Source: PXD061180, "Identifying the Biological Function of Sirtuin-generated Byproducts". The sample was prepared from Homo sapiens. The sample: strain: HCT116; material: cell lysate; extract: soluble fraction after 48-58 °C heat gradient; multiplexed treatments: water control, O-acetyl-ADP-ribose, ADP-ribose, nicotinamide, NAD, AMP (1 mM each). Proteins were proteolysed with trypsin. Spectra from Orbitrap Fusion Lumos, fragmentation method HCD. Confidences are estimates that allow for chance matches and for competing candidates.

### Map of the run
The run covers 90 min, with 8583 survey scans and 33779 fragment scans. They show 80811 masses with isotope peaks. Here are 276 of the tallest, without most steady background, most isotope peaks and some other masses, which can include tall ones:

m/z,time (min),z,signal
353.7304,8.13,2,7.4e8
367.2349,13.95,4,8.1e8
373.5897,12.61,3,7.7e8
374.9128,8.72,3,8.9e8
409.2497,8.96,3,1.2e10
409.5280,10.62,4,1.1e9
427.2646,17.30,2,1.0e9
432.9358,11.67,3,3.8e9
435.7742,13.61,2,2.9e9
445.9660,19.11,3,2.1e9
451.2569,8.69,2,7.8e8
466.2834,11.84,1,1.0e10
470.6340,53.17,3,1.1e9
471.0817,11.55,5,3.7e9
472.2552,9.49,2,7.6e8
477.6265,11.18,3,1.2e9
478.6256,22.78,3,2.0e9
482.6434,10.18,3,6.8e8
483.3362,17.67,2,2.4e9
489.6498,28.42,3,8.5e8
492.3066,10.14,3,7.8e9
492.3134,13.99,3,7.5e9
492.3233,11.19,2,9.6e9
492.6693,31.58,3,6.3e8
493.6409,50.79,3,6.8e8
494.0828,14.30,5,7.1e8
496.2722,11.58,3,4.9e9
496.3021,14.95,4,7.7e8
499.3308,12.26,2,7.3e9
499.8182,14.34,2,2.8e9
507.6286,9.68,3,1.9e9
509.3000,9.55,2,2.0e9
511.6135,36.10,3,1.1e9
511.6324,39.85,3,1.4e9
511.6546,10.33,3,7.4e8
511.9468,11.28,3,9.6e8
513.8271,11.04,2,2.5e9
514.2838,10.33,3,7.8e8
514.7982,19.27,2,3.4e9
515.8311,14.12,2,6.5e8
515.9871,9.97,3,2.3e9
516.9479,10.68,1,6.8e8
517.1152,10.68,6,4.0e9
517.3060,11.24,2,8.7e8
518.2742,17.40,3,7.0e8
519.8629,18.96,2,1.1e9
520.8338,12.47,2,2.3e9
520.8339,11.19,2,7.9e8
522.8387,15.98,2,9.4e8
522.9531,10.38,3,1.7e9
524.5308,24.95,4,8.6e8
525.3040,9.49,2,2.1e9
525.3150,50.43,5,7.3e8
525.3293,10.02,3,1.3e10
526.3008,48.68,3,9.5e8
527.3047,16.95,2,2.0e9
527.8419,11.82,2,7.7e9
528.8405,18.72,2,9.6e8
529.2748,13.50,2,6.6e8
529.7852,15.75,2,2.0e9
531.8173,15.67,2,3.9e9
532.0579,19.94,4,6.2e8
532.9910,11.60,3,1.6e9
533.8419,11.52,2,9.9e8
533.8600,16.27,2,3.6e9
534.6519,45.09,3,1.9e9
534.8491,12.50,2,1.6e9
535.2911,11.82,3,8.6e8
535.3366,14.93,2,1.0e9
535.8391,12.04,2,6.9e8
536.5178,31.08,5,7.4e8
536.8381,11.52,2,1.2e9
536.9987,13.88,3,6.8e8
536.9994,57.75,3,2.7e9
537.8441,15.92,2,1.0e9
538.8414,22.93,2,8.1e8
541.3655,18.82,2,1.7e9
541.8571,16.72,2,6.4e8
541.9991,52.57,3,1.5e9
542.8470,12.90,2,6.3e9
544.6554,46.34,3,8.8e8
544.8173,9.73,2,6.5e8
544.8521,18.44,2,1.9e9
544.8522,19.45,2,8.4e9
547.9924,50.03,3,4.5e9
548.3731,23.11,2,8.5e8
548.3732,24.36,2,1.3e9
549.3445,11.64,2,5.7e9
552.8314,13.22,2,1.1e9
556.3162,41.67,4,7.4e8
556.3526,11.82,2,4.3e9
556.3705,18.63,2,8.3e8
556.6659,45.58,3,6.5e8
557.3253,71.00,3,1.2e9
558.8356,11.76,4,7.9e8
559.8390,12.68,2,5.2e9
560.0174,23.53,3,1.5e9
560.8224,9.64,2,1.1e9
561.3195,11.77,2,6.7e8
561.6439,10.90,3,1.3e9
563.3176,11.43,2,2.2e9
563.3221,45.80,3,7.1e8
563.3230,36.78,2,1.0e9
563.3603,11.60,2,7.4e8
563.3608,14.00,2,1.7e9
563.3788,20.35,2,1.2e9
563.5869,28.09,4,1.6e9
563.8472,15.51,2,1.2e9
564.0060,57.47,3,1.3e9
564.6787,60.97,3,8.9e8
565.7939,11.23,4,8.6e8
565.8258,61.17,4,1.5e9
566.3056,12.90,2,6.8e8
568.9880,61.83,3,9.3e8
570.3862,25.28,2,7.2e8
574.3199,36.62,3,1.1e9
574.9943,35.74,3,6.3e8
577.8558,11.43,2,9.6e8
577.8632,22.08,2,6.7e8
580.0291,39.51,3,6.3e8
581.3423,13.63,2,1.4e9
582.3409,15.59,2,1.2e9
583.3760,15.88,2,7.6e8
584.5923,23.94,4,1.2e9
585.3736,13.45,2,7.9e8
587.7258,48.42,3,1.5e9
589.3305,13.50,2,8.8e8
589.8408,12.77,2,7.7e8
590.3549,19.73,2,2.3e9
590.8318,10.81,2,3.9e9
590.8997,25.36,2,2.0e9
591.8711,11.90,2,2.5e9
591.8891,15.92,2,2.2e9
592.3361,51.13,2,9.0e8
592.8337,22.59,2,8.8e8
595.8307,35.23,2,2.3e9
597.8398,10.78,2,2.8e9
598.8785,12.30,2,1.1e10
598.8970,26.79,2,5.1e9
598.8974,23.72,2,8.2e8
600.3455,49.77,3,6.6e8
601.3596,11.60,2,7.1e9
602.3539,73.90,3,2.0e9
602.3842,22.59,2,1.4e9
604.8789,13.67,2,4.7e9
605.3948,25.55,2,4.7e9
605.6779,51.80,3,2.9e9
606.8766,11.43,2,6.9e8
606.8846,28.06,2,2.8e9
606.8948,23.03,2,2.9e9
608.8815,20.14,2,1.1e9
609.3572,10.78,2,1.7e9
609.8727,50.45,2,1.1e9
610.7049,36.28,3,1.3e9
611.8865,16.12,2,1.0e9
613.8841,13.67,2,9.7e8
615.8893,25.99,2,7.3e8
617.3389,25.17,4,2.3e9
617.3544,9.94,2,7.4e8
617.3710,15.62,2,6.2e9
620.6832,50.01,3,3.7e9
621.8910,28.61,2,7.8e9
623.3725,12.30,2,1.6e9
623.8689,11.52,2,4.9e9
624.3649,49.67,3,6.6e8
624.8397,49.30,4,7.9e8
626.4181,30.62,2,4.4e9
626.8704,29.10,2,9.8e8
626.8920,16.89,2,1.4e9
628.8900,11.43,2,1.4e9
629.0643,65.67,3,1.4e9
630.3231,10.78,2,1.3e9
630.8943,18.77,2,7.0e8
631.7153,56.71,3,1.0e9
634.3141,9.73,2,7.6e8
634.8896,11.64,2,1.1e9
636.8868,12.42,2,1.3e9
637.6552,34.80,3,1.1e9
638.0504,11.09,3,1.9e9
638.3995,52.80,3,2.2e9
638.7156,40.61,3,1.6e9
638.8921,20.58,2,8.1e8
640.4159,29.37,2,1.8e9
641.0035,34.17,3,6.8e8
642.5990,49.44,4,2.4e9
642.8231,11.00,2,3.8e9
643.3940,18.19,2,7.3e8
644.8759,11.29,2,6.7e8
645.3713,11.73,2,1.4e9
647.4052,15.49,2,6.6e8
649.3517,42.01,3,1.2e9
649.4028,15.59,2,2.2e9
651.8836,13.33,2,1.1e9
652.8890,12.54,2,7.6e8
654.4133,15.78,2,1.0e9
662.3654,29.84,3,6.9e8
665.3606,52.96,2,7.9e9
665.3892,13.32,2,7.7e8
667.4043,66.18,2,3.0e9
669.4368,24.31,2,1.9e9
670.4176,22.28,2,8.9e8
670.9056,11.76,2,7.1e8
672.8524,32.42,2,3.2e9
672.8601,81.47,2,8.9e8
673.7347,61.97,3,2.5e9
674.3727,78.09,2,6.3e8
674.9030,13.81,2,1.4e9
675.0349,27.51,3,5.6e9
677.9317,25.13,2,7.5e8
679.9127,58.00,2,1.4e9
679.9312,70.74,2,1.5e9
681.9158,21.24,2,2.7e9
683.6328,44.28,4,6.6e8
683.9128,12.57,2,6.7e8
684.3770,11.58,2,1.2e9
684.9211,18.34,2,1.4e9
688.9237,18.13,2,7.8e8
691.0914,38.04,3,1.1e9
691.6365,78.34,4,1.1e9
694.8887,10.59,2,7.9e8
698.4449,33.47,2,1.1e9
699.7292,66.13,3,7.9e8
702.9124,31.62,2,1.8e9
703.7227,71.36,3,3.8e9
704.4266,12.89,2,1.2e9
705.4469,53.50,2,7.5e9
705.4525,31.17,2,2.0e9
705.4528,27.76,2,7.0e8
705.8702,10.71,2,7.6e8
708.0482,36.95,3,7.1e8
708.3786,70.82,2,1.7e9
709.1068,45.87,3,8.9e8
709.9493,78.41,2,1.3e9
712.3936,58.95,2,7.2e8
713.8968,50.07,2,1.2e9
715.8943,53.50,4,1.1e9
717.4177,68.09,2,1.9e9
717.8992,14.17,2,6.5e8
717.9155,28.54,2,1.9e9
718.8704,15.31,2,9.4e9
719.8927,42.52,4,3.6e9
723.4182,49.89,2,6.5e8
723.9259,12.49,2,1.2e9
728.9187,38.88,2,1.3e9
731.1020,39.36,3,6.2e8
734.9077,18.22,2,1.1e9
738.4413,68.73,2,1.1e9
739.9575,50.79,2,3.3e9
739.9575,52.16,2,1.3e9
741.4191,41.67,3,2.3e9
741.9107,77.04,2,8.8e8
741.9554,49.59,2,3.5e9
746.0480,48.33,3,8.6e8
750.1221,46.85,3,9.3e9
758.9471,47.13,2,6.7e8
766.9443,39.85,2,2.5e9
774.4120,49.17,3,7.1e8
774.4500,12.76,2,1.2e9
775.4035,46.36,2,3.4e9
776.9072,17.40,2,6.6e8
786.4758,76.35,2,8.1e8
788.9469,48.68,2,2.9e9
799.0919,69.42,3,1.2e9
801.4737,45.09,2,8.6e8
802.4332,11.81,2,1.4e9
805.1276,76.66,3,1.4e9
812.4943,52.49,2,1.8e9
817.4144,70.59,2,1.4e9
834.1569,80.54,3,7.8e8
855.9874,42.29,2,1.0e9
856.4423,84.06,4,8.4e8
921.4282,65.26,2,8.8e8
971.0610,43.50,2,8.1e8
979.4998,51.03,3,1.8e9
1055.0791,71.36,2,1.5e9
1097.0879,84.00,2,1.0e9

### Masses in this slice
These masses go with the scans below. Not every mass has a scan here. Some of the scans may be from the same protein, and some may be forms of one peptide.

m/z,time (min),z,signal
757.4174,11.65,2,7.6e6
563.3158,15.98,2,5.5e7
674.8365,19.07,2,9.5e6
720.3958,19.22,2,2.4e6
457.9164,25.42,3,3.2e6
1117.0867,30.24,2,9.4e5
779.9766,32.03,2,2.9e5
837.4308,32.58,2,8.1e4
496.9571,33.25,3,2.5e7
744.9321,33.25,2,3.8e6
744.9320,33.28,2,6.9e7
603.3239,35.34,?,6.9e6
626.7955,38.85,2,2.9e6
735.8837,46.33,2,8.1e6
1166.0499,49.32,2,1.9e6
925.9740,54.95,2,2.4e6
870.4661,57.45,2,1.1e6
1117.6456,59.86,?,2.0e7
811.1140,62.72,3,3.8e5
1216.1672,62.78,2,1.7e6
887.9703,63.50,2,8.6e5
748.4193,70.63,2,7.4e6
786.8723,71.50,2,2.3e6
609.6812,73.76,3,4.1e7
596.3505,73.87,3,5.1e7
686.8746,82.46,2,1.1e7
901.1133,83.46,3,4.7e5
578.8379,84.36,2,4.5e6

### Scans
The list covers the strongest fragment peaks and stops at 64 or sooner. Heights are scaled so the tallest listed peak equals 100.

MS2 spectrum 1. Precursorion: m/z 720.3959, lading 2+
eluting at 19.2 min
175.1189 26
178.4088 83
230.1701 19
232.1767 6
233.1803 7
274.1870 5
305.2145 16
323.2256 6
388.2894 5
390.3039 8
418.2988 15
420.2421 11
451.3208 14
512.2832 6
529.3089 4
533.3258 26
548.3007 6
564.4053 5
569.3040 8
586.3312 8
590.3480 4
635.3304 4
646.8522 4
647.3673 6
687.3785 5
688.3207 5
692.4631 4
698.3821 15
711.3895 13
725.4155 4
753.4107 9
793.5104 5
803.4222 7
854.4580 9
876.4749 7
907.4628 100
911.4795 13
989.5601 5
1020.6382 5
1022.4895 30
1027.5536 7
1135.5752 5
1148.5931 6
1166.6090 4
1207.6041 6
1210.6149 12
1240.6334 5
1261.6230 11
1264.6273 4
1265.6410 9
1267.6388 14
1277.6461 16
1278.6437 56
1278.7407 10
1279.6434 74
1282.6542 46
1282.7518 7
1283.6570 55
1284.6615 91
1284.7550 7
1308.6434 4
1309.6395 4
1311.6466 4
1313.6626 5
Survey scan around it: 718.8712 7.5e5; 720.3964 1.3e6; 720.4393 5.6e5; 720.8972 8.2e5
Possible identities:
1. [TMTpro]-IN[Deamidated]GYTGPGTVR	99%
Peak labels: 175.12 = y(1)+, 274.19 = y(2)+, 305.21 = whole tag, 390.30 = a(1)+, 418.30 = b(1)+, 512.28 = y(5)-NH3+, 529.31 = y(5)+, 533.33 = b(2)+, 569.30 = y(6)-NH3+, 586.33 = y(6)+, 590.35 = b(3)+, 687.38 = y(7)+, 711.39 = precursor-H2O++, 725.42 = a(4)+, 753.41 = b(4)+, 854.46 = b(5)+, 907.46 = y(9)+, 911.48 = b(6)+, 1022.49 = y(10)+, 1148.59 = b(9)-H2O+, 1166.61 = b(9)+

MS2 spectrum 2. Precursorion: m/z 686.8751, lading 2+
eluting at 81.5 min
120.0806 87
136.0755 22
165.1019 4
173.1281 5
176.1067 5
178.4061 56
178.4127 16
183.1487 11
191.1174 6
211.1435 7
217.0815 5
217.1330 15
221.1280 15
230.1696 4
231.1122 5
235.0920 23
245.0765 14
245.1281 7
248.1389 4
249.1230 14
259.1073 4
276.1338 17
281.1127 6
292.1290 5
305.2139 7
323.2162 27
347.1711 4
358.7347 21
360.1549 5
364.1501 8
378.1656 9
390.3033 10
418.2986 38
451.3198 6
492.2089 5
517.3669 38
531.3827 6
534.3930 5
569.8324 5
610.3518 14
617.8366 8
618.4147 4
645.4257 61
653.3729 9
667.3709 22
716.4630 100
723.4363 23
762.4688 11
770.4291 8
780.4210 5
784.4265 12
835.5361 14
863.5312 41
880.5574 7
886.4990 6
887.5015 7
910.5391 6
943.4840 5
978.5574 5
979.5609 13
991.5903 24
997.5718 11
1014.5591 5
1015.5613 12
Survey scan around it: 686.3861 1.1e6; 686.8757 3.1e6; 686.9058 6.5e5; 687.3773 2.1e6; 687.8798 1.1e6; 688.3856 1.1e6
Possible identities:
1. [TMTpro]-LVQAFQFTD	99%
Peak labels: 120.08 = Imm-F, 217.08 = y(2)-H2O+, 221.13 = internal FT-CO, 231.11 = internal FT-H2O, 235.09 = y(2)+, 248.14 = internal FQ-CO, 249.12 = internal FT, 276.13 = internal FQ, 305.21 = whole tag, 347.17 = internal QAF, 364.15 = y(3)-H2O+, 390.30 = a(1)+, 418.30 = b(1)+, 492.21 = y(4)-H2O+, 517.37 = b(2)+, 645.43 = b(3)+, 716.46 = b(4)+, 835.54 = a(5)+, 863.53 = b(5)+, 991.59 = b(6)+

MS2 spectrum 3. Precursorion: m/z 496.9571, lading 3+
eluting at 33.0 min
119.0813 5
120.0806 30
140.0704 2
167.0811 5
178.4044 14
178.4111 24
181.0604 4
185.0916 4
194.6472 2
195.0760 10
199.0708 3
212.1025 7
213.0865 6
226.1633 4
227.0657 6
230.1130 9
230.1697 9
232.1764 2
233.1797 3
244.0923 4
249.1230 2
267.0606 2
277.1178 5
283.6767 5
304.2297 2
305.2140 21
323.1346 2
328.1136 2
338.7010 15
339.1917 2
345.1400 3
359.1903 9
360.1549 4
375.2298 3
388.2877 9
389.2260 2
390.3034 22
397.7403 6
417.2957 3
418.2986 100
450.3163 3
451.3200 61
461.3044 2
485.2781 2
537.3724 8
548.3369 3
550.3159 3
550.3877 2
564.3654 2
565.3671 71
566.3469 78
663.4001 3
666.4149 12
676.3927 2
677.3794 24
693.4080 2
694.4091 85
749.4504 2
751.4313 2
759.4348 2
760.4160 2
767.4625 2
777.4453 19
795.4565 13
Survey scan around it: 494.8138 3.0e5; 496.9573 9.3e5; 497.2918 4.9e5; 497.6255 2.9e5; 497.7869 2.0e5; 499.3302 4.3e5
Possible identities:
1. [TMTpro]-IFETQDK[TMTpro]	95%
Peak labels: 120.08 = Imm-F, 212.10 = internal TQ-H2O, 226.16 = y(1)++, 230.11 = internal TQ, 244.09 = internal QD, 249.12 = internal FE-CO, 277.12 = internal FE, 283.68 = y(2)++, 305.21 = whole tag, 338.70 = y(3)-H2O++, 339.19 = y(3)-NH3++, 345.14 = internal TQD, 389.23 = y(4)-H2O++, 390.30 = a(1)+, 418.30 = b(1)+, 451.32 = y(1)+, 537.37 = a(2)+, 548.34 = y(2)-H2O+, 565.37 = b(2)+, 566.35 = y(2)+, 666.41 = a(3)+, 676.39 = b(3)-H2O+, 677.38 = y(3)-NH3+, 694.41 = b(3)+, 767.46 = a(4)+, 777.45 = b(4)-H2O+, 795.46 = b(4)+

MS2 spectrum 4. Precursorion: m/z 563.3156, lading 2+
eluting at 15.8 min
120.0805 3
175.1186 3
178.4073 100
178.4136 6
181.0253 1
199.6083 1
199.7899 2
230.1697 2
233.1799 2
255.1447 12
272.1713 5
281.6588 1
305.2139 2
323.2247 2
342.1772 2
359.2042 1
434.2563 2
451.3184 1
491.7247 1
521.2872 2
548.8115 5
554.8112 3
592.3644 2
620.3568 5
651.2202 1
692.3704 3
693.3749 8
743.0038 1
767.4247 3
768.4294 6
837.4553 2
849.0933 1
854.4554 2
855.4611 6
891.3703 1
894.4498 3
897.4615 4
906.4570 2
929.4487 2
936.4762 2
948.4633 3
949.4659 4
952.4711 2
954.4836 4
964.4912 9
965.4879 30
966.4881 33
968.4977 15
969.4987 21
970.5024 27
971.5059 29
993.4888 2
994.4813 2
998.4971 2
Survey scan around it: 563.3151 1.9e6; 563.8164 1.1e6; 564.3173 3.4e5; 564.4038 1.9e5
Possible identities:
1. [TMTpro]-ESVFSPR	90%
Peak labels: 120.08 = Imm-F, 175.12 = y(1)+, 255.14 = y(2)-NH3+, 272.17 = y(2)+, 305.21 = whole tag, 342.18 = y(3)-NH3+, 359.20 = y(3)+, 434.26 = b(1)+, 521.29 = b(2)+, 592.36 = a(3)+, 620.36 = b(3)+, 692.37 = y(6)+, 767.42 = b(4)+, 854.46 = b(5)+

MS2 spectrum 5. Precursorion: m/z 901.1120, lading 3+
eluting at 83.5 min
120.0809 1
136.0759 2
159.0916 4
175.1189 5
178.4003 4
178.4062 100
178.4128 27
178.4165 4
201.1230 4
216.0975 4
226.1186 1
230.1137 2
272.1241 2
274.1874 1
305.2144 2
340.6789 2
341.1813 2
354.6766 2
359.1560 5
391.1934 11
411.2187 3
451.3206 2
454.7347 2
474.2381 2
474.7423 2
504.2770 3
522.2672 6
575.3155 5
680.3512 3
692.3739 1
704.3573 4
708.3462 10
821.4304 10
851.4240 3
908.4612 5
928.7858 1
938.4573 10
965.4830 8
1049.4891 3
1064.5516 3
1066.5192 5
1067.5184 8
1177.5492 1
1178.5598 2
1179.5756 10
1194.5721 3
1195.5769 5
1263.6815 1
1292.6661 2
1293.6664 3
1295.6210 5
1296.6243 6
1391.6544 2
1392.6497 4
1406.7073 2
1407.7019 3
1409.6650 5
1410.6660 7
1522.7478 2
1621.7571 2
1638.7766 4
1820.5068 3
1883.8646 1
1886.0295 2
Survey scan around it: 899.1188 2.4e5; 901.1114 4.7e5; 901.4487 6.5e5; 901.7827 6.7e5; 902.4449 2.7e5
Possible identities:
1. [TMTpro]-GC[Carbamidomethyl]WLSGVDINTQQSFEALSER	99%
Peak labels: 120.08 = Imm-F, 159.09 = Imm-W, 175.12 = y(1)+, 272.12 = internal GVD, 305.21 = whole tag, 359.16 = internal SGVD, 391.19 = y(3)+, 504.28 = y(4)+, 522.27 = b(2)+, 575.32 = y(5)+, 680.35 = a(3)+, 704.36 = y(6)+, 708.35 = b(3)+, 821.43 = b(4)+, 851.42 = y(7)+, 908.46 = b(5)+, 938.46 = y(8)+, 965.48 = b(6)+, 1049.49 = y(9)-NH3+, 1064.55 = b(7)+, 1066.52 = y(9)+, 1177.55 = y(10)-NH3+, 1179.58 = b(8)+, 1194.57 = y(10)+, 1292.67 = b(9)+, 1295.62 = y(11)+, 1296.62 = y(11)+ M+1, 1391.65 = y(12)-H2O+, 1392.65 = y(12)-NH3+, 1406.71 = b(10)+, 1407.70 = b(10)+ M+1, 1409.67 = y(12)+, 1410.67 = y(12)+ M+1, 1522.75 = y(13)+

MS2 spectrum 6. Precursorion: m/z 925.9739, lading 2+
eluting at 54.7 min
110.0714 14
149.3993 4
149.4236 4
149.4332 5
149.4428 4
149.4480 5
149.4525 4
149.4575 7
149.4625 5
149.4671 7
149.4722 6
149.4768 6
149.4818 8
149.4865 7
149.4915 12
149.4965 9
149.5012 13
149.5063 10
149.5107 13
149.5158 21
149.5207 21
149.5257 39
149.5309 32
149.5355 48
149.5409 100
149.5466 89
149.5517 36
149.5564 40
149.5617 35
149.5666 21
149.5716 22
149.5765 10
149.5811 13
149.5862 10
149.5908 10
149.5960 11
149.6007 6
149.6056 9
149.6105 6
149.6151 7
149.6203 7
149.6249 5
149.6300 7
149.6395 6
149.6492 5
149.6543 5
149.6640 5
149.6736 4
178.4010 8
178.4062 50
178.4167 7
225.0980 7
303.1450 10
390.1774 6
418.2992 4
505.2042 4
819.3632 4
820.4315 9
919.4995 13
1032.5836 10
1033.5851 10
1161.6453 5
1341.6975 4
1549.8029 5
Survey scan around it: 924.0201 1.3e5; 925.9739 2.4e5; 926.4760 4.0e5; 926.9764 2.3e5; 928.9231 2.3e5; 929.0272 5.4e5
Possible identities:
1. [TMTpro]-LNC[Carbamidomethyl]QVIGASVDSHF	85%
2. another sequence or form	15%
Peak labels: 110.07 = Imm-H, 303.15 = y(2)+, 390.18 = y(3)+, 418.30 = b(1)+, 505.20 = y(4)+, 819.36 = y(8)+, 820.43 = b(4)+, 919.50 = b(5)+, 1032.58 = b(6)+, 1033.59 = b(6)+ M+1

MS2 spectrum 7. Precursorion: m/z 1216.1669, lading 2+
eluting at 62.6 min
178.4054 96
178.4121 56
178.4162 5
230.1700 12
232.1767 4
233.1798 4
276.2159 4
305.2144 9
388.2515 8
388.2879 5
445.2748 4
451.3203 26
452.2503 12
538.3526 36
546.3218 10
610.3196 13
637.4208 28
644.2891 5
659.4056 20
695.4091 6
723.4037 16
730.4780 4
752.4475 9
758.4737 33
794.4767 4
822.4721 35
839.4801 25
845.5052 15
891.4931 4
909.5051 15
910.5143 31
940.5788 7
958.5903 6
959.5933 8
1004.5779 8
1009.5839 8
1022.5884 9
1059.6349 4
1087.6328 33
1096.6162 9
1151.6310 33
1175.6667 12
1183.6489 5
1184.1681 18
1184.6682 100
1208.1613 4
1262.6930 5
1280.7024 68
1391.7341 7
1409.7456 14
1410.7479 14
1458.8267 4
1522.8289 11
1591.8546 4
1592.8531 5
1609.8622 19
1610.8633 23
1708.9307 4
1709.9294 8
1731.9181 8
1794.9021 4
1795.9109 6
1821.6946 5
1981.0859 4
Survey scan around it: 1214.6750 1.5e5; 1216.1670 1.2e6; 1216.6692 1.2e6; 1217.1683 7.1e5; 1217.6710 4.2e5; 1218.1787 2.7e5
Possible identities:
1. [TMTpro]-M[Oxidation]GTLVSLEPSSVASDVSK[TMTpro]	99%
Peak labels: 305.21 = whole tag, 445.27 = b(2)-CH4SO+, 451.32 = y(1)+, 452.25 = b(1)+, 538.35 = y(2)+, 546.32 = b(3)-CH4SO+, 610.32 = b(3)+, 637.42 = y(3)+, 659.41 = b(4)-CH4SO+, 695.41 = a(4)+, 723.40 = b(4)+, 752.45 = y(4)+, 758.47 = b(5)-CH4SO+, 794.48 = a(5)+, 822.47 = b(5)+, 839.48 = y(5)+, 845.51 = b(6)-CH4SO+, 891.49 = b(6)-H2O+, 909.51 = b(6)+, 910.51 = y(6)+, 958.59 = b(7)-CH4SO+, 1004.58 = b(7)-H2O+, 1009.58 = y(7)+, 1022.59 = b(7)+, 1087.63 = b(8)-CH4SO+, 1096.62 = y(8)+, 1151.63 = b(8)+, 1183.65 = y(9)+, 1184.17 = precursor-CH4SO++, 1262.69 = y(10)-H2O+, 1280.70 = y(10)+, 1391.73 = y(11)-H2O+, 1409.75 = y(11)+, 1410.75 = y(11)+ M+1, 1522.83 = y(12)+, 1591.85 = y(13)-H2O+, 1592.85 = b(13)+, 1609.86 = y(13)+, 1610.86 = y(13)+ M+1, 1708.93 = y(14)+, 1709.93 = y(14)+ M+1, 1794.90 = b(15)+, 1795.91 = b(15)+ M+1

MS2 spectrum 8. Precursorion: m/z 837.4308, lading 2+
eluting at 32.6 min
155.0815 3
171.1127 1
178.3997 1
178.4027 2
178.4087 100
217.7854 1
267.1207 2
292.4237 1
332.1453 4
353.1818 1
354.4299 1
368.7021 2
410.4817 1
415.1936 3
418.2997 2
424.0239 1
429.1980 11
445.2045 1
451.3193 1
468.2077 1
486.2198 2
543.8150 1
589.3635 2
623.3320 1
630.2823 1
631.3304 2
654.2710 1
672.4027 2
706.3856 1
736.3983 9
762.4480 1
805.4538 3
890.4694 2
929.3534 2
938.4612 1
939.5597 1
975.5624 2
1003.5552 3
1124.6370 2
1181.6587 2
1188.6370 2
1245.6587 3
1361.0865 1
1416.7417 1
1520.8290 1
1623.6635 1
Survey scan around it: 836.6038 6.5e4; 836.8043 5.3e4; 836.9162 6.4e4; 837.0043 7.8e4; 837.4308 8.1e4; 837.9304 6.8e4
Possible identities:
1. [TMTpro]-LGGGM[Oxidation]PGLGQGPPTD	99%
Peak labels: 332.15 = y(3)+, 353.18 = internal GPPT, 418.30 = b(1)+, 429.20 = y(4)+, 468.21 = y(5)-H2O+, 486.22 = y(5)+, 589.36 = b(4)+, 654.27 = y(7)-NH3+, 672.40 = b(5)-CH4SO+, 736.40 = b(5)+, 890.47 = b(7)+, 938.46 = y(10)+, 939.56 = b(8)-CH4SO+, 975.56 = a(8)+, 1003.56 = b(8)+, 1124.64 = b(10)-CH4SO+, 1181.66 = b(11)-CH4SO+, 1188.64 = b(10)+, 1245.66 = b(11)+

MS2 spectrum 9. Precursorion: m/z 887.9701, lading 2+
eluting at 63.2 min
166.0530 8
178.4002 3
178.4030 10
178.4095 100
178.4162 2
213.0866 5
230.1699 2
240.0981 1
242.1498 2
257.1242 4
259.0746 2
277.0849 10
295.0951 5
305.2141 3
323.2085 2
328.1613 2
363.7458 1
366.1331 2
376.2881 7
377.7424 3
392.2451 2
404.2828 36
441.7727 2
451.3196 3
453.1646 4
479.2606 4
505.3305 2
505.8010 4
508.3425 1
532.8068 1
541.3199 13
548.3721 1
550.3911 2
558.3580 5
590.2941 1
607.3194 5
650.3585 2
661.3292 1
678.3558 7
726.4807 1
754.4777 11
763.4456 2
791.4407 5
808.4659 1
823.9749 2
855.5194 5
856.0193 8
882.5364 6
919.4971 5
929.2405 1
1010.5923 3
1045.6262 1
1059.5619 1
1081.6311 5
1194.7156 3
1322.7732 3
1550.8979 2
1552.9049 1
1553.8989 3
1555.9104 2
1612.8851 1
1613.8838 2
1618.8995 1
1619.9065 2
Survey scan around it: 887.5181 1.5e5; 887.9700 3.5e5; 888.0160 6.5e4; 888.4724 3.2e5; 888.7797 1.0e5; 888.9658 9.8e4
Possible identities:
1. [TMTpro]-VPGPVQQALQSAEM[Oxidation]	99%
Peak labels: 166.05 = y(1)+, 277.08 = y(2)-H2O+, 295.10 = y(2)+, 305.21 = whole tag, 328.16 = internal QQA, 366.13 = y(3)+, 376.29 = a(1)+, 404.28 = b(1)+, 453.16 = y(4)+, 479.26 = internal PGPVQ, 558.36 = b(3)+, 607.32 = internal PGPVQQ, 726.48 = a(5)+, 754.48 = b(5)+, 882.54 = b(6)+, 1010.59 = b(7)+, 1081.63 = b(8)+, 1194.72 = b(9)+, 1322.77 = b(10)+

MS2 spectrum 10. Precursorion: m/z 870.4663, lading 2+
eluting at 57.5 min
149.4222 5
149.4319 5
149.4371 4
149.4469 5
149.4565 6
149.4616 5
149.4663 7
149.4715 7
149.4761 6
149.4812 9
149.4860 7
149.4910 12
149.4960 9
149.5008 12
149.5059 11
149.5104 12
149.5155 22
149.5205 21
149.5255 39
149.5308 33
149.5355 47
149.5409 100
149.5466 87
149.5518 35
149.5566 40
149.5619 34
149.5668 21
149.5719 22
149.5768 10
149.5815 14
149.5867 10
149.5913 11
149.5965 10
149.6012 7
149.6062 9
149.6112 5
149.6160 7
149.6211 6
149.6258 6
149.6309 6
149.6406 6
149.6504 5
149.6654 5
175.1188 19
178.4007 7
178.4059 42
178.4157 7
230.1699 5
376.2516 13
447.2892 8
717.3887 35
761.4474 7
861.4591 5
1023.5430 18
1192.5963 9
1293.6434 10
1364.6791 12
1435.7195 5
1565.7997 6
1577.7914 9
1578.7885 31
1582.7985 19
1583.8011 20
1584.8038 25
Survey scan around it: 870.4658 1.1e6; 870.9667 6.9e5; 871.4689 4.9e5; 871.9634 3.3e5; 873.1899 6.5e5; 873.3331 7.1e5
Possible identities:
1. [TMTpro]-AATGGVFDISNLDR	85%
2. another sequence or form	15%
Peak labels: 175.12 = y(1)+, 376.25 = b(1)+, 447.29 = b(2)+, 717.39 = y(6)+, 761.45 = b(6)+, 861.46 = precursor-H2O++, 1023.54 = b(8)+, 1192.60 = y(11)+, 1293.64 = y(12)+, 1364.68 = y(13)+, 1565.80 = b(13)+

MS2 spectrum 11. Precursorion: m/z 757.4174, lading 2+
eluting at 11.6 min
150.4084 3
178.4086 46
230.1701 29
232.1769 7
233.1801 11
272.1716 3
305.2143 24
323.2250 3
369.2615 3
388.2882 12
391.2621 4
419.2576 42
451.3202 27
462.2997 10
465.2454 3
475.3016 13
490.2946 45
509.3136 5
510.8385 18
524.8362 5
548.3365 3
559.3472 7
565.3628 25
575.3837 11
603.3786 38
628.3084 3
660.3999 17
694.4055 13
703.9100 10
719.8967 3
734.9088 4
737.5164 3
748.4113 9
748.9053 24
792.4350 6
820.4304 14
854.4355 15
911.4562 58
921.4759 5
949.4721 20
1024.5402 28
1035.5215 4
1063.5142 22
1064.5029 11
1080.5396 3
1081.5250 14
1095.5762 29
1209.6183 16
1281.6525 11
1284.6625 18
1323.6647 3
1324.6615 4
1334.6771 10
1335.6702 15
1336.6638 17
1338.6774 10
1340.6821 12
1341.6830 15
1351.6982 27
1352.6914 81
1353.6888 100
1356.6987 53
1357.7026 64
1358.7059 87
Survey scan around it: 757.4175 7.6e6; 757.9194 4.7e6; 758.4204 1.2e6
Possible identities:
1. [TMTpro]-NALGC[Carbamidomethyl]ENK[TMTpro]	99%
Peak labels: 305.21 = whole tag, 391.26 = a(1)+, 419.26 = b(1)+, 451.32 = y(1)+, 462.30 = a(2)+, 490.29 = b(2)+, 548.34 = y(2)-NH3+, 565.36 = y(2)+, 575.38 = a(3)+, 603.38 = b(3)+, 660.40 = b(4)+, 694.41 = y(3)+, 748.41 = precursor-H2O++, 748.91 = precursor-NH3++, 792.44 = a(5)+, 820.43 = b(5)+, 854.44 = y(4)+, 911.46 = y(5)+, 921.48 = a(6)+, 949.47 = b(6)+, 1024.54 = y(6)+, 1035.52 = a(7)+, 1063.51 = b(7)+, 1095.58 = y(7)+

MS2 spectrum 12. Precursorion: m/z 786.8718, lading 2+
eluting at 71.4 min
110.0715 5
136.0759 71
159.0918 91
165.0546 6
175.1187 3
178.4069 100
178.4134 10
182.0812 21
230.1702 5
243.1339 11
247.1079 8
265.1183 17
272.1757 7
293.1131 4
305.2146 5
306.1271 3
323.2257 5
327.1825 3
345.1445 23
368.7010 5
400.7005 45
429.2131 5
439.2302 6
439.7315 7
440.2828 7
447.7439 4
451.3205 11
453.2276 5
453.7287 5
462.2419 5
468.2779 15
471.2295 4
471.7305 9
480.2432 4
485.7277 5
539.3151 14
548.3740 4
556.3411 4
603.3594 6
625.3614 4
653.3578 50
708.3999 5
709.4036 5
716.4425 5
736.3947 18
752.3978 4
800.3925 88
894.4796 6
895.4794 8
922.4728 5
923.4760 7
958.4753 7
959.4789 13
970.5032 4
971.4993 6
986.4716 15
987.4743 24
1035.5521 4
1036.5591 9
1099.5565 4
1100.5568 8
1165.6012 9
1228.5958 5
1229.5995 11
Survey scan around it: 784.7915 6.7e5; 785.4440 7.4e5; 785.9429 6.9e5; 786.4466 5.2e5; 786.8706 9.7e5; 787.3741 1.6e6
Possible identities:
1. [TMTpro]-YANM[Oxidation]WLEYY	99%
Peak labels: 136.08 = Imm-Y, 159.09 = Imm-W, 182.08 = y(1)+, 243.13 = internal LE, 265.12 = internal EY-CO, 293.11 = internal EY, 305.21 = whole tag, 345.14 = y(2)+, 429.21 = internal WLE, 440.28 = a(1)+, 468.28 = b(1)+, 539.32 = b(2)+, 625.36 = a(3)+, 653.36 = b(3)+, 736.39 = b(4)-CH4SO+, 800.39 = b(4)+, 922.47 = b(5)-CH4SO+, 958.48 = a(5)+, 986.47 = b(5)+, 1035.55 = b(6)-CH4SO+, 1099.56 = b(6)+, 1228.60 = b(7)+

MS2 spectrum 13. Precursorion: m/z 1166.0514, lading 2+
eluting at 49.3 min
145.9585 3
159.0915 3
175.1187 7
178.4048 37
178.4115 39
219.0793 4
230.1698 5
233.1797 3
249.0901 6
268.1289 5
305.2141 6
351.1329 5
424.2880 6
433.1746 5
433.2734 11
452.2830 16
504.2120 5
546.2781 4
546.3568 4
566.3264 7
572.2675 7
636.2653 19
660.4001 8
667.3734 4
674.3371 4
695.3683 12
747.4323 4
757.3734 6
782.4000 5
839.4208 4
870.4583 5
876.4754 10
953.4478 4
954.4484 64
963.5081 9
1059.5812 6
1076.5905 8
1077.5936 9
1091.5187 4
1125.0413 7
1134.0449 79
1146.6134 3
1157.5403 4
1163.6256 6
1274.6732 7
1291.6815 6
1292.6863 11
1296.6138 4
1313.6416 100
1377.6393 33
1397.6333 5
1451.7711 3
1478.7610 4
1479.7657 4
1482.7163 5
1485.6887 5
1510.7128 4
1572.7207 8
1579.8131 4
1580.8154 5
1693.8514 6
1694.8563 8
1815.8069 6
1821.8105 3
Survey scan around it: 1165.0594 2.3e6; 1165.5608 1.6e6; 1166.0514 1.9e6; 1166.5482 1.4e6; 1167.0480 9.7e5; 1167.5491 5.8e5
Possible identities:
1. [TMTpro]-FNESGDPSC[Carbamidomethyl]VIM[Oxidation]QNWAR	90%
Peak labels: 159.09 = Imm-W, 175.12 = y(1)+, 305.21 = whole tag, 424.29 = a(1)+, 452.28 = b(1)+, 546.28 = y(4)+, 566.33 = b(2)+, 667.37 = a(3)+, 674.34 = y(5)+, 695.37 = b(3)+, 757.37 = y(6)-CH4SO+, 782.40 = b(4)+, 839.42 = b(5)+, 870.46 = y(7)-CH4SO+, 954.45 = b(6)+, 1134.04 = precursor-CH4SO++, 1157.54 = precursor-NH3++, 1313.64 = y(11)-CH4SO+, 1377.64 = y(11)+, 1397.63 = b(10)+, 1482.72 = a(11)+, 1485.69 = y(13)-CH4SO+, 1510.71 = b(11)+, 1572.72 = y(14)-CH4SO+, 1815.81 = y(16)-CH4SO+

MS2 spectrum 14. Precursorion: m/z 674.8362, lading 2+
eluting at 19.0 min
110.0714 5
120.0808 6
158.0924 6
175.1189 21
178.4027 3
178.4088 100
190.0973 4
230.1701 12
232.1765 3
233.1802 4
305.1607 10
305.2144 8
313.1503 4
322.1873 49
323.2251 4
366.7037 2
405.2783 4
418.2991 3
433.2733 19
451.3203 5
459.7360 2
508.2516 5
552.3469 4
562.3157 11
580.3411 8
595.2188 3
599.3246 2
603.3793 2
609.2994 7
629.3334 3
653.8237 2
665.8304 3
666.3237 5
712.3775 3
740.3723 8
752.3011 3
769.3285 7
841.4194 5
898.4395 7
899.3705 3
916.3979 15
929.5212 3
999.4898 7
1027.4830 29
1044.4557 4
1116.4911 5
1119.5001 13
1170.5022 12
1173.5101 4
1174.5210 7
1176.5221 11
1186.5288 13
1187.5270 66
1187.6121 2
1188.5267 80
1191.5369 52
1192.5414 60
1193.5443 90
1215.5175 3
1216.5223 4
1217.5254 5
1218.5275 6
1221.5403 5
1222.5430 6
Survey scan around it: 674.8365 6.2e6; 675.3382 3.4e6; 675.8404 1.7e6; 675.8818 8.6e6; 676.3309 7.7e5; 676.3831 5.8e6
Possible identities:
1. [TMTpro]-QFC[Carbamidomethyl]TGEFR	99%
Peak labels: 120.08 = Imm-F, 158.09 = y(1)-NH3+, 175.12 = y(1)+, 305.16 = y(2)-NH3+, 305.21 = whole tag, 322.19 = y(2)+, 405.28 = a(1)+, 433.27 = b(1)+, 508.25 = y(4)+, 552.35 = a(2)+, 580.34 = b(2)+, 609.30 = y(5)+, 665.83 = precursor-H2O++, 666.32 = precursor-NH3++, 712.38 = a(3)+, 740.37 = b(3)+, 752.30 = y(6)-NH3+, 769.33 = y(6)+, 841.42 = b(4)+, 898.44 = b(5)+, 899.37 = y(7)-NH3+, 916.40 = y(7)+, 999.49 = a(6)+, 1027.48 = b(6)+

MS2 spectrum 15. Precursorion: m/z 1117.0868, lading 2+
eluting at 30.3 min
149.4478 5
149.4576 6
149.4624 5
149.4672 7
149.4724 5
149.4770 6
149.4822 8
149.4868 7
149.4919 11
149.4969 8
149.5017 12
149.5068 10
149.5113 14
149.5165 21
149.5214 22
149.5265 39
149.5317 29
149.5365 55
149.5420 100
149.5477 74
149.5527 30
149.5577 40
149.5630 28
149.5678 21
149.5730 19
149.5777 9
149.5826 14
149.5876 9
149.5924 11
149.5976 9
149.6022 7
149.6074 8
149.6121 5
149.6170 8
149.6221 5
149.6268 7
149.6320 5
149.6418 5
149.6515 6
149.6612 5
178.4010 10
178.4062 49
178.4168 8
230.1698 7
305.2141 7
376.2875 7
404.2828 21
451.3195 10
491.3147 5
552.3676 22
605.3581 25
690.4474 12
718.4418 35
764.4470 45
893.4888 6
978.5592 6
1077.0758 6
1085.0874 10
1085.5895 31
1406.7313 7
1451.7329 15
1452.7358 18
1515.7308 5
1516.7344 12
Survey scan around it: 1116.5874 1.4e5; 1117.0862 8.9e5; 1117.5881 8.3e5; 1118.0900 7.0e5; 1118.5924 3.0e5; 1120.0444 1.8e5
Possible identities:
1. [TMTpro]-VSNLPYSM[Oxidation]QEPDTK[TMTpro]	99%
Peak labels: 305.21 = whole tag, 376.29 = a(1)+, 404.28 = b(1)+, 451.32 = y(1)+, 491.31 = b(2)+, 552.37 = y(2)+, 605.36 = b(3)+, 690.45 = a(4)+, 718.44 = b(4)+, 764.45 = y(4)+, 893.49 = y(5)+, 978.56 = b(6)+, 1085.09 = precursor-CH4SO++, 1451.73 = y(10)-CH4SO+, 1452.74 = y(10)-CH4SO+ M+1, 1515.73 = y(10)+

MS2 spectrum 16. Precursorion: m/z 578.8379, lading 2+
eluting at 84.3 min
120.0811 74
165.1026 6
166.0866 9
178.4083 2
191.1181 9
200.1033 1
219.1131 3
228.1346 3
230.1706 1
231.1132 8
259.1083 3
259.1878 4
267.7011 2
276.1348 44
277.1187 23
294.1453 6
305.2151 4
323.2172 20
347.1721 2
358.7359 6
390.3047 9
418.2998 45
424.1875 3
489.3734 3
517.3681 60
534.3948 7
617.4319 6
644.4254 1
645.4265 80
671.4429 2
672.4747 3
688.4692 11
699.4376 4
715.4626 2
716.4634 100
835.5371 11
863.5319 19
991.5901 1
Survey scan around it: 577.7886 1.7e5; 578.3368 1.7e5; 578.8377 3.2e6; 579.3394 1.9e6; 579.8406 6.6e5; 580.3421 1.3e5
Relative to scan 2, this peptide measures about 216.07 Da lighter. Recurring here: that scan's b(1)+, b(2)+, b(3)+, b(4)+, b(5)+ and b(6)+.
Possible identities:
1. [TMTpro]-LVQAFQF	99%
Peak labels: 120.08 = Imm-F, 166.09 = y(1)+, 191.12 = internal AF-CO, 200.10 = internal QA, 219.11 = internal AF, 228.13 = internal VQ, 276.13 = y(2)-H2O+, 277.12 = y(2)-NH3+, 294.15 = y(2)+, 305.22 = whole tag, 347.17 = internal QAF, 390.30 = a(1)+, 418.30 = b(1)+, 424.19 = y(3)-NH3+, 489.37 = a(2)+, 517.37 = b(2)+, 617.43 = a(3)+, 645.43 = b(3)+, 688.47 = a(4)+, 699.44 = b(4)-NH3+, 716.46 = b(4)+, 835.54 = a(5)+, 863.53 = b(5)+, 991.59 = b(6)+

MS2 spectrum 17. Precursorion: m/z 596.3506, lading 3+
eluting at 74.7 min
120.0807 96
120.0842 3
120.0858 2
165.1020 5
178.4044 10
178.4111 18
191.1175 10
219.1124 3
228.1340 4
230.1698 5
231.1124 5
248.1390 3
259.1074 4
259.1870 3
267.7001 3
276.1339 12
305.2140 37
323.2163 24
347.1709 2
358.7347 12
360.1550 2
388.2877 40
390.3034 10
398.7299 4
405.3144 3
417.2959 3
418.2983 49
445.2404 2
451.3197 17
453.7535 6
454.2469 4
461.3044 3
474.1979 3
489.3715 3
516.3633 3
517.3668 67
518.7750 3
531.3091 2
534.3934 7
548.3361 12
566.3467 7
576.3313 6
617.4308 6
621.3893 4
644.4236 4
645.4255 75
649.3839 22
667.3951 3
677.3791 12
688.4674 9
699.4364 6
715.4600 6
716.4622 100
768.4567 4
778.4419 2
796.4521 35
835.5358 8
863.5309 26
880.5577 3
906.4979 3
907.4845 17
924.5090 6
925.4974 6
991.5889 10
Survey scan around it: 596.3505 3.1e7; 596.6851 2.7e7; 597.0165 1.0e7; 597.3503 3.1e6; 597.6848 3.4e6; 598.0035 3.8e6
Possible identities: no confident match

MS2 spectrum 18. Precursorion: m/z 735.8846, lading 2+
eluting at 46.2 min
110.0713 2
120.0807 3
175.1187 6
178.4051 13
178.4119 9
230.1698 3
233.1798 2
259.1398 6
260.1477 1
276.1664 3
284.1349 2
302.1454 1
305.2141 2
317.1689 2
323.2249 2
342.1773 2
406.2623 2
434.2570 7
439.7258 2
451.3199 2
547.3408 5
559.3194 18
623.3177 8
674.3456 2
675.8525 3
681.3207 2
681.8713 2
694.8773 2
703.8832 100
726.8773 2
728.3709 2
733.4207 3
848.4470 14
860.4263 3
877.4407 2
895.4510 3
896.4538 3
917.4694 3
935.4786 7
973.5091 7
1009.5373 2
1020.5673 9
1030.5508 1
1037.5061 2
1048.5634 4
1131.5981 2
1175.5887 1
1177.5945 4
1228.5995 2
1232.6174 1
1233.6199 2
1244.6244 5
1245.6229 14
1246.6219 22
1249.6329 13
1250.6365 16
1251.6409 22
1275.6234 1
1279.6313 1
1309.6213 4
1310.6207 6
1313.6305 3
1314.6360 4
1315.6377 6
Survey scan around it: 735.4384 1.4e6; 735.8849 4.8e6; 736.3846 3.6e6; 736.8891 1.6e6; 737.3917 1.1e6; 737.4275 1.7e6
Possible identities:
1. [TMTpro]-ELWDSIM[Oxidation]TR	99%
Peak labels: 175.12 = y(1)+, 259.14 = y(2)-NH3+, 276.17 = y(2)+, 305.21 = whole tag, 406.26 = a(1)+, 434.26 = b(1)+, 547.34 = b(2)+, 559.32 = y(5)-CH4SO+, 623.32 = y(5)+, 674.35 = y(6)-CH4SO+, 703.88 = precursor-CH4SO++, 726.88 = precursor-H2O++, 733.42 = b(3)+, 848.45 = b(4)+, 860.43 = y(7)-CH4SO+, 917.47 = b(5)-H2O+, 935.48 = b(5)+, 973.51 = y(8)-CH4SO+, 1020.57 = a(6)+, 1030.55 = b(6)-H2O+, 1037.51 = y(8)+, 1048.56 = b(6)+, 1131.60 = b(7)-CH4SO+, 1177.59 = b(7)-H2O+

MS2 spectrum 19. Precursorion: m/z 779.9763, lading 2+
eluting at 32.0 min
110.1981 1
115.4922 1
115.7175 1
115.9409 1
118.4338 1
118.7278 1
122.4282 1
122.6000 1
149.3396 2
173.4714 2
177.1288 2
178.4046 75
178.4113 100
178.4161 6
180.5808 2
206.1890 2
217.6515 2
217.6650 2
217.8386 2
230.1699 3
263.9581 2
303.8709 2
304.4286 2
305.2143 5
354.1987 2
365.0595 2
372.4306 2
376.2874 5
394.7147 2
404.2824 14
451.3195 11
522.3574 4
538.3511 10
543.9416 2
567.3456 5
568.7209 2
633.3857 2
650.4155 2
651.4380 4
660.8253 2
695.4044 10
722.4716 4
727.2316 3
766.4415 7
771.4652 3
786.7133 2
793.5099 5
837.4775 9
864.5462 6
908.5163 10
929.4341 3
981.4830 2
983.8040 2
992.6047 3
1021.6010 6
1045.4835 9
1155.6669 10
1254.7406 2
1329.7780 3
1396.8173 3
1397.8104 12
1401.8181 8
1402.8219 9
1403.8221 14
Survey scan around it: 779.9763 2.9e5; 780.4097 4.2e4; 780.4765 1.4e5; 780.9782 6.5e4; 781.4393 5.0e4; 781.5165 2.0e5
Possible identities:
1. [TMTpro]-VYQAAALSK[TMTpro]	99%
Peak labels: 305.21 = whole tag, 376.29 = a(1)+, 404.28 = b(1)+, 451.32 = y(1)+, 538.35 = y(2)+, 567.35 = b(2)+, 651.44 = y(3)+, 695.40 = b(3)+, 722.47 = y(4)+, 766.44 = b(4)+, 771.47 = precursor-NH3++, 793.51 = y(5)+, 837.48 = b(5)+, 864.55 = y(6)+, 908.52 = b(6)+, 992.60 = y(7)+, 1021.60 = b(7)+, 1155.67 = y(8)+

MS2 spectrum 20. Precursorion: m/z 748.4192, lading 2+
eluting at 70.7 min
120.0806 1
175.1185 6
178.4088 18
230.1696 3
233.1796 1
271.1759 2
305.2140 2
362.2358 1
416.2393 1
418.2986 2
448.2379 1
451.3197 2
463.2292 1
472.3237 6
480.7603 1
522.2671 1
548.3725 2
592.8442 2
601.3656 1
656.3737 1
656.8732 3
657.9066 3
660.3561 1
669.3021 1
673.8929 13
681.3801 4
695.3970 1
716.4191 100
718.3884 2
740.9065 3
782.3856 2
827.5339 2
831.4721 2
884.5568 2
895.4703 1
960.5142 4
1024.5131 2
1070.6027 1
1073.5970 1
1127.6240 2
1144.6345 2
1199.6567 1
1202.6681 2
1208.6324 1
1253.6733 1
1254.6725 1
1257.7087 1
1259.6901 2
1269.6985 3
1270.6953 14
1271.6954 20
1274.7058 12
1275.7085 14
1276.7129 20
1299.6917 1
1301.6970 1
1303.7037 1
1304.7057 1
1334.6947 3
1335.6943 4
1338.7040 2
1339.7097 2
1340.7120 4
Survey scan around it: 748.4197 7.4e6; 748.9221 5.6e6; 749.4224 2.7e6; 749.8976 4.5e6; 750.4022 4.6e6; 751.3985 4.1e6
Possible identities:
1. [TMTpro]-GC[Carbamidomethyl]M[Oxidation]LIELALR	90%
Peak labels: 175.12 = y(1)+, 271.18 = y(2)-NH3+, 305.21 = whole tag, 362.24 = b(1)+, 472.32 = y(4)+, 522.27 = b(2)+, 601.37 = y(5)+, 669.30 = b(3)+, 716.42 = precursor-CH4SO++, 718.39 = b(4)-CH4SO+, 782.39 = b(4)+, 827.53 = y(7)+, 831.47 = b(5)-CH4SO+, 895.47 = b(5)+, 960.51 = b(6)-CH4SO+, 1024.51 = b(6)+, 1070.60 = y(9)-CH4SO+, 1073.60 = b(7)-CH4SO+, 1144.63 = b(8)-CH4SO+, 1208.63 = b(8)+, 1303.70 = b(9)-H2O+, 1304.71 = b(9)-H2O+ M+1

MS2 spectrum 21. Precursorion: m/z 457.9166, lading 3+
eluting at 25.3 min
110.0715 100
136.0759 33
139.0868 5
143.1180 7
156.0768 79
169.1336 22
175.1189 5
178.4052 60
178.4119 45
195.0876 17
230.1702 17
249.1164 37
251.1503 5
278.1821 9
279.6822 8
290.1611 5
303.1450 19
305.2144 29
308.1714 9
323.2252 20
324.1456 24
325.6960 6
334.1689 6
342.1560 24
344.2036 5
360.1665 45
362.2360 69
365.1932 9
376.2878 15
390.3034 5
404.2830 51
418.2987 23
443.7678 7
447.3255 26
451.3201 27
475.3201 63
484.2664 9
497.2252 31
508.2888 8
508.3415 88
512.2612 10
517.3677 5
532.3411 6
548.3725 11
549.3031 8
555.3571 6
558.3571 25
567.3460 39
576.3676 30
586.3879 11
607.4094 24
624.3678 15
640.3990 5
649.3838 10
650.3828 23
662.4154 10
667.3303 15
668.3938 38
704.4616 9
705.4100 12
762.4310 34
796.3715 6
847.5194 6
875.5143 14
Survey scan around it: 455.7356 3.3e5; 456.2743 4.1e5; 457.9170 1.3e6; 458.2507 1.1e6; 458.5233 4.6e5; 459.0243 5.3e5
Possible identities:
1. [TMTpro]-GLTEGLHGFH	99%
Peak labels: 110.07 = Imm-H, 156.08 = y(1)+, 195.09 = internal HG, 249.12 = y(4)++, 251.15 = internal LH, 303.15 = y(2)+, 305.21 = whole tag, 308.17 = internal GLH, 334.17 = y(6)++, 342.16 = y(3)-H2O+, 360.17 = y(3)+, 362.24 = b(1)+, 365.19 = internal GLHG, 447.33 = a(2)+, 475.32 = b(2)+, 497.23 = y(4)+, 548.37 = a(3)+, 558.36 = b(3)-H2O+, 576.37 = b(3)+, 667.33 = y(6)+, 705.41 = b(4)+, 762.43 = b(5)+, 796.37 = y(7)+, 847.52 = a(6)+, 875.51 = b(6)+

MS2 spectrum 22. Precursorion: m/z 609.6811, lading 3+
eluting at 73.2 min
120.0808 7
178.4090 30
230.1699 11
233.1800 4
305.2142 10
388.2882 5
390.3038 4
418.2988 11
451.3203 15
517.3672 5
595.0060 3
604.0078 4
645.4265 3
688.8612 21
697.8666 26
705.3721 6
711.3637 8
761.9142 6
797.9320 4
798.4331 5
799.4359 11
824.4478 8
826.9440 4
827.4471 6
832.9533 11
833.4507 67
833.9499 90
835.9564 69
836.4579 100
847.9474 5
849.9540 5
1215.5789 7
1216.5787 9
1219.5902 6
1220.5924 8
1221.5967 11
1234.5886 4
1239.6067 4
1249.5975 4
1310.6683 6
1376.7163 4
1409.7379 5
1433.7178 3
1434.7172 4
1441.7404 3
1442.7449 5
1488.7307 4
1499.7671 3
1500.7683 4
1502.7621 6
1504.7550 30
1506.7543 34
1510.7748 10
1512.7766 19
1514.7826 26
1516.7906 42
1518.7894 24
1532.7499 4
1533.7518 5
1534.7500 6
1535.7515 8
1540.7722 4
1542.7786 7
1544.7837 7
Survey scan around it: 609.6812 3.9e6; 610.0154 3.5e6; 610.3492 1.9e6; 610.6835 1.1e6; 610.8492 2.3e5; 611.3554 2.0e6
Possible identities:
1. [TMTpro]-LVQAFQFTDK[TMTpro] with a sodium ion in place of a proton (+21.982 Da); the site is not settled	30%
2. another sequence or form	70%
Peak labels: 120.08 = Imm-F, 305.21 = whole tag, 390.30 = a(1)+, 418.30 = b(1)+, 451.32 = y(1)+, 517.37 = b(2)+, 604.01 = precursor-NH3+++, 645.43 = b(3)+, 705.37 = y(9)++, 1310.67 = y(8)+, 1376.72 = b(9)+, 1409.74 = y(9)+

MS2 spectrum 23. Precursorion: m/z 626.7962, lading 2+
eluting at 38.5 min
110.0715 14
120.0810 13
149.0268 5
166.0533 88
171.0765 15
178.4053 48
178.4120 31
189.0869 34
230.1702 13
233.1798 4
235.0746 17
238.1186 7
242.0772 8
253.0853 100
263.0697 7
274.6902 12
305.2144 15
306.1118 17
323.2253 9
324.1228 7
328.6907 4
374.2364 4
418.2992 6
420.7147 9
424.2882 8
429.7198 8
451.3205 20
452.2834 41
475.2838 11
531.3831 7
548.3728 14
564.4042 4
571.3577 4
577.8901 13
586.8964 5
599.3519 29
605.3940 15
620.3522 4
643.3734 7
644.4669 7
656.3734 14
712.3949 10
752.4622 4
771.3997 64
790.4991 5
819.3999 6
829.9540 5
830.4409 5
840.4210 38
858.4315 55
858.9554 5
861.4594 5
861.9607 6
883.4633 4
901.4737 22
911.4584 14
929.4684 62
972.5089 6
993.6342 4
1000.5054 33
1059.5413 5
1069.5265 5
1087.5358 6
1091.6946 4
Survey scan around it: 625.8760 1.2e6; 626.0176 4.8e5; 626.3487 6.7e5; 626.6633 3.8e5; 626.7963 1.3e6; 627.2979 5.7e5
Possible identities:
1. [TMTpro]-FFGDSAASM[Oxidation]	99%
Peak labels: 120.08 = Imm-F, 166.05 = y(1)+, 189.09 = y(2)-CH4SO+, 235.07 = y(2)-H2O+, 253.09 = y(2)+, 305.21 = whole tag, 306.11 = y(3)-H2O+, 324.12 = y(3)+, 424.29 = a(1)+, 452.28 = b(1)+, 571.36 = a(2)+, 599.35 = b(2)+, 656.37 = b(3)+, 771.40 = b(4)+, 830.44 = a(5)+, 840.42 = b(5)-H2O+, 858.43 = b(5)+, 901.47 = a(6)+, 911.46 = b(6)-H2O+, 929.47 = b(6)+, 972.51 = a(7)+, 1000.51 = b(7)+, 1059.54 = a(8)+, 1069.53 = b(8)-H2O+, 1087.54 = b(8)+

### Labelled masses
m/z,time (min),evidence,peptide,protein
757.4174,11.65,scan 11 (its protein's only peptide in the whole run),[TMTpro]-NALGC[Carbamidomethyl]ENK[TMTpro],GPATCH11 (rests on one peptide)
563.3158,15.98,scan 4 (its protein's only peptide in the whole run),[TMTpro]-ESVFSPR,LAMP3 (rests on one peptide)
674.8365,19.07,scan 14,[TMTpro]-QFC[Carbamidomethyl]TGEFR,PPIH
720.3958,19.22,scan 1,[TMTpro]-IN[Deamidated]GYTGPGTVR,RELA
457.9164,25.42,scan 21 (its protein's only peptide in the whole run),[TMTpro]-GLTEGLHGFH,SOD1 (rests on one peptide)
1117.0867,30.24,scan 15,[TMTpro]-VSNLPYSM[Oxidation]QEPDTK[TMTpro],SART3
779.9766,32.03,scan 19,[TMTpro]-VYQAAALSK[TMTpro],HYOU1
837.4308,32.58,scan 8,[TMTpro]-LGGGM[Oxidation]PGLGQGPPTD,PSMD14
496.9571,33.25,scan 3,[TMTpro]-IFETQDK[TMTpro],HYOU1 (or a close relative)
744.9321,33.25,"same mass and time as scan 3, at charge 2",[TMTpro]-IFETQDK[TMTpro],HYOU1 (or a close relative)
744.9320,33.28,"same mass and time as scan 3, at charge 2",[TMTpro]-IFETQDK[TMTpro],HYOU1 (or a close relative)
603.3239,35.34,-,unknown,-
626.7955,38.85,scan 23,[TMTpro]-FFGDSAASM[Oxidation],HYOU1
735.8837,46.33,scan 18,[TMTpro]-ELWDSIM[Oxidation]TR,SART3
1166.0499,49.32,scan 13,[TMTpro]-FNESGDPSC[Carbamidomethyl]VIM[Oxidation]QNWAR,SART3
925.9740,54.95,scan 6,[TMTpro]-LNC[Carbamidomethyl]QVIGASVDSHF,PRDX1
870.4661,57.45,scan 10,[TMTpro]-AATGGVFDISNLDR,CKMT1A
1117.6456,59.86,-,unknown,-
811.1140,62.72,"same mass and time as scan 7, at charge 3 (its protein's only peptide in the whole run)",[TMTpro]-M[Oxidation]GTLVSLEPSSVASDVSK[TMTpro],PSMG3 (rests on one peptide)
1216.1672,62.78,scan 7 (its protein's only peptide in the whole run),[TMTpro]-M[Oxidation]GTLVSLEPSSVASDVSK[TMTpro],PSMG3 (rests on one peptide)
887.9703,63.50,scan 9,[TMTpro]-VPGPVQQALQSAEM[Oxidation],HYOU1
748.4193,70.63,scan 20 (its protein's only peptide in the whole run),[TMTpro]-GC[Carbamidomethyl]M[Oxidation]LIELALR,GOLPH3 (rests on one peptide)
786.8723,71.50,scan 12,[TMTpro]-YANM[Oxidation]WLEYY,SART3
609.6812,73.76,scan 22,"[TMTpro]-LVQAFQFTDK[TMTpro], carrying a sodium ion in place of a proton (+21.982 Da) at an undetermined site (only a guess)","PRDX1, if the peptide is right"
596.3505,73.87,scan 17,unknown,-
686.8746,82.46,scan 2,[TMTpro]-LVQAFQFTD,PRDX1
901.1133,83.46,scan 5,[TMTpro]-GC[Carbamidomethyl]WLSGVDINTQQSFEALSER,PSMD14
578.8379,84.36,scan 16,[TMTpro]-LVQAFQF,PRDX1

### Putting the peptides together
- Scans 2, 6 and 16: 3 peptides of Peroxiredoxin-1 (PRDX1, Q06830). These scans cover residues 69-82 and 159-167 of its 199 residues. Scan 22 may belong here too.
- Scans 3, 9, 19 and 23: 4 peptides of Hypoxia up-regulated protein 1 (HYOU1, Q9Y4L1). These scans cover residues 80-88, 359-372, 420-428 and 747-753 of its 999 residues. 1 of the peptides could also come from a close relative.
- Scans 5 and 8: 2 peptides of 26S proteasome non-ATPase regulatory subunit 14 (PSMD14, O00487). These scans cover residues 7-21 and 119-139 of its 310 residues.
- Scans 12, 13, 15 and 18: 4 peptides of Spliceosome associated factor 3, U4/U6 recycling protein (SART3, Q15020). These scans cover residues 464-480, 494-502, 507-515 and 708-721 of its 963 residues.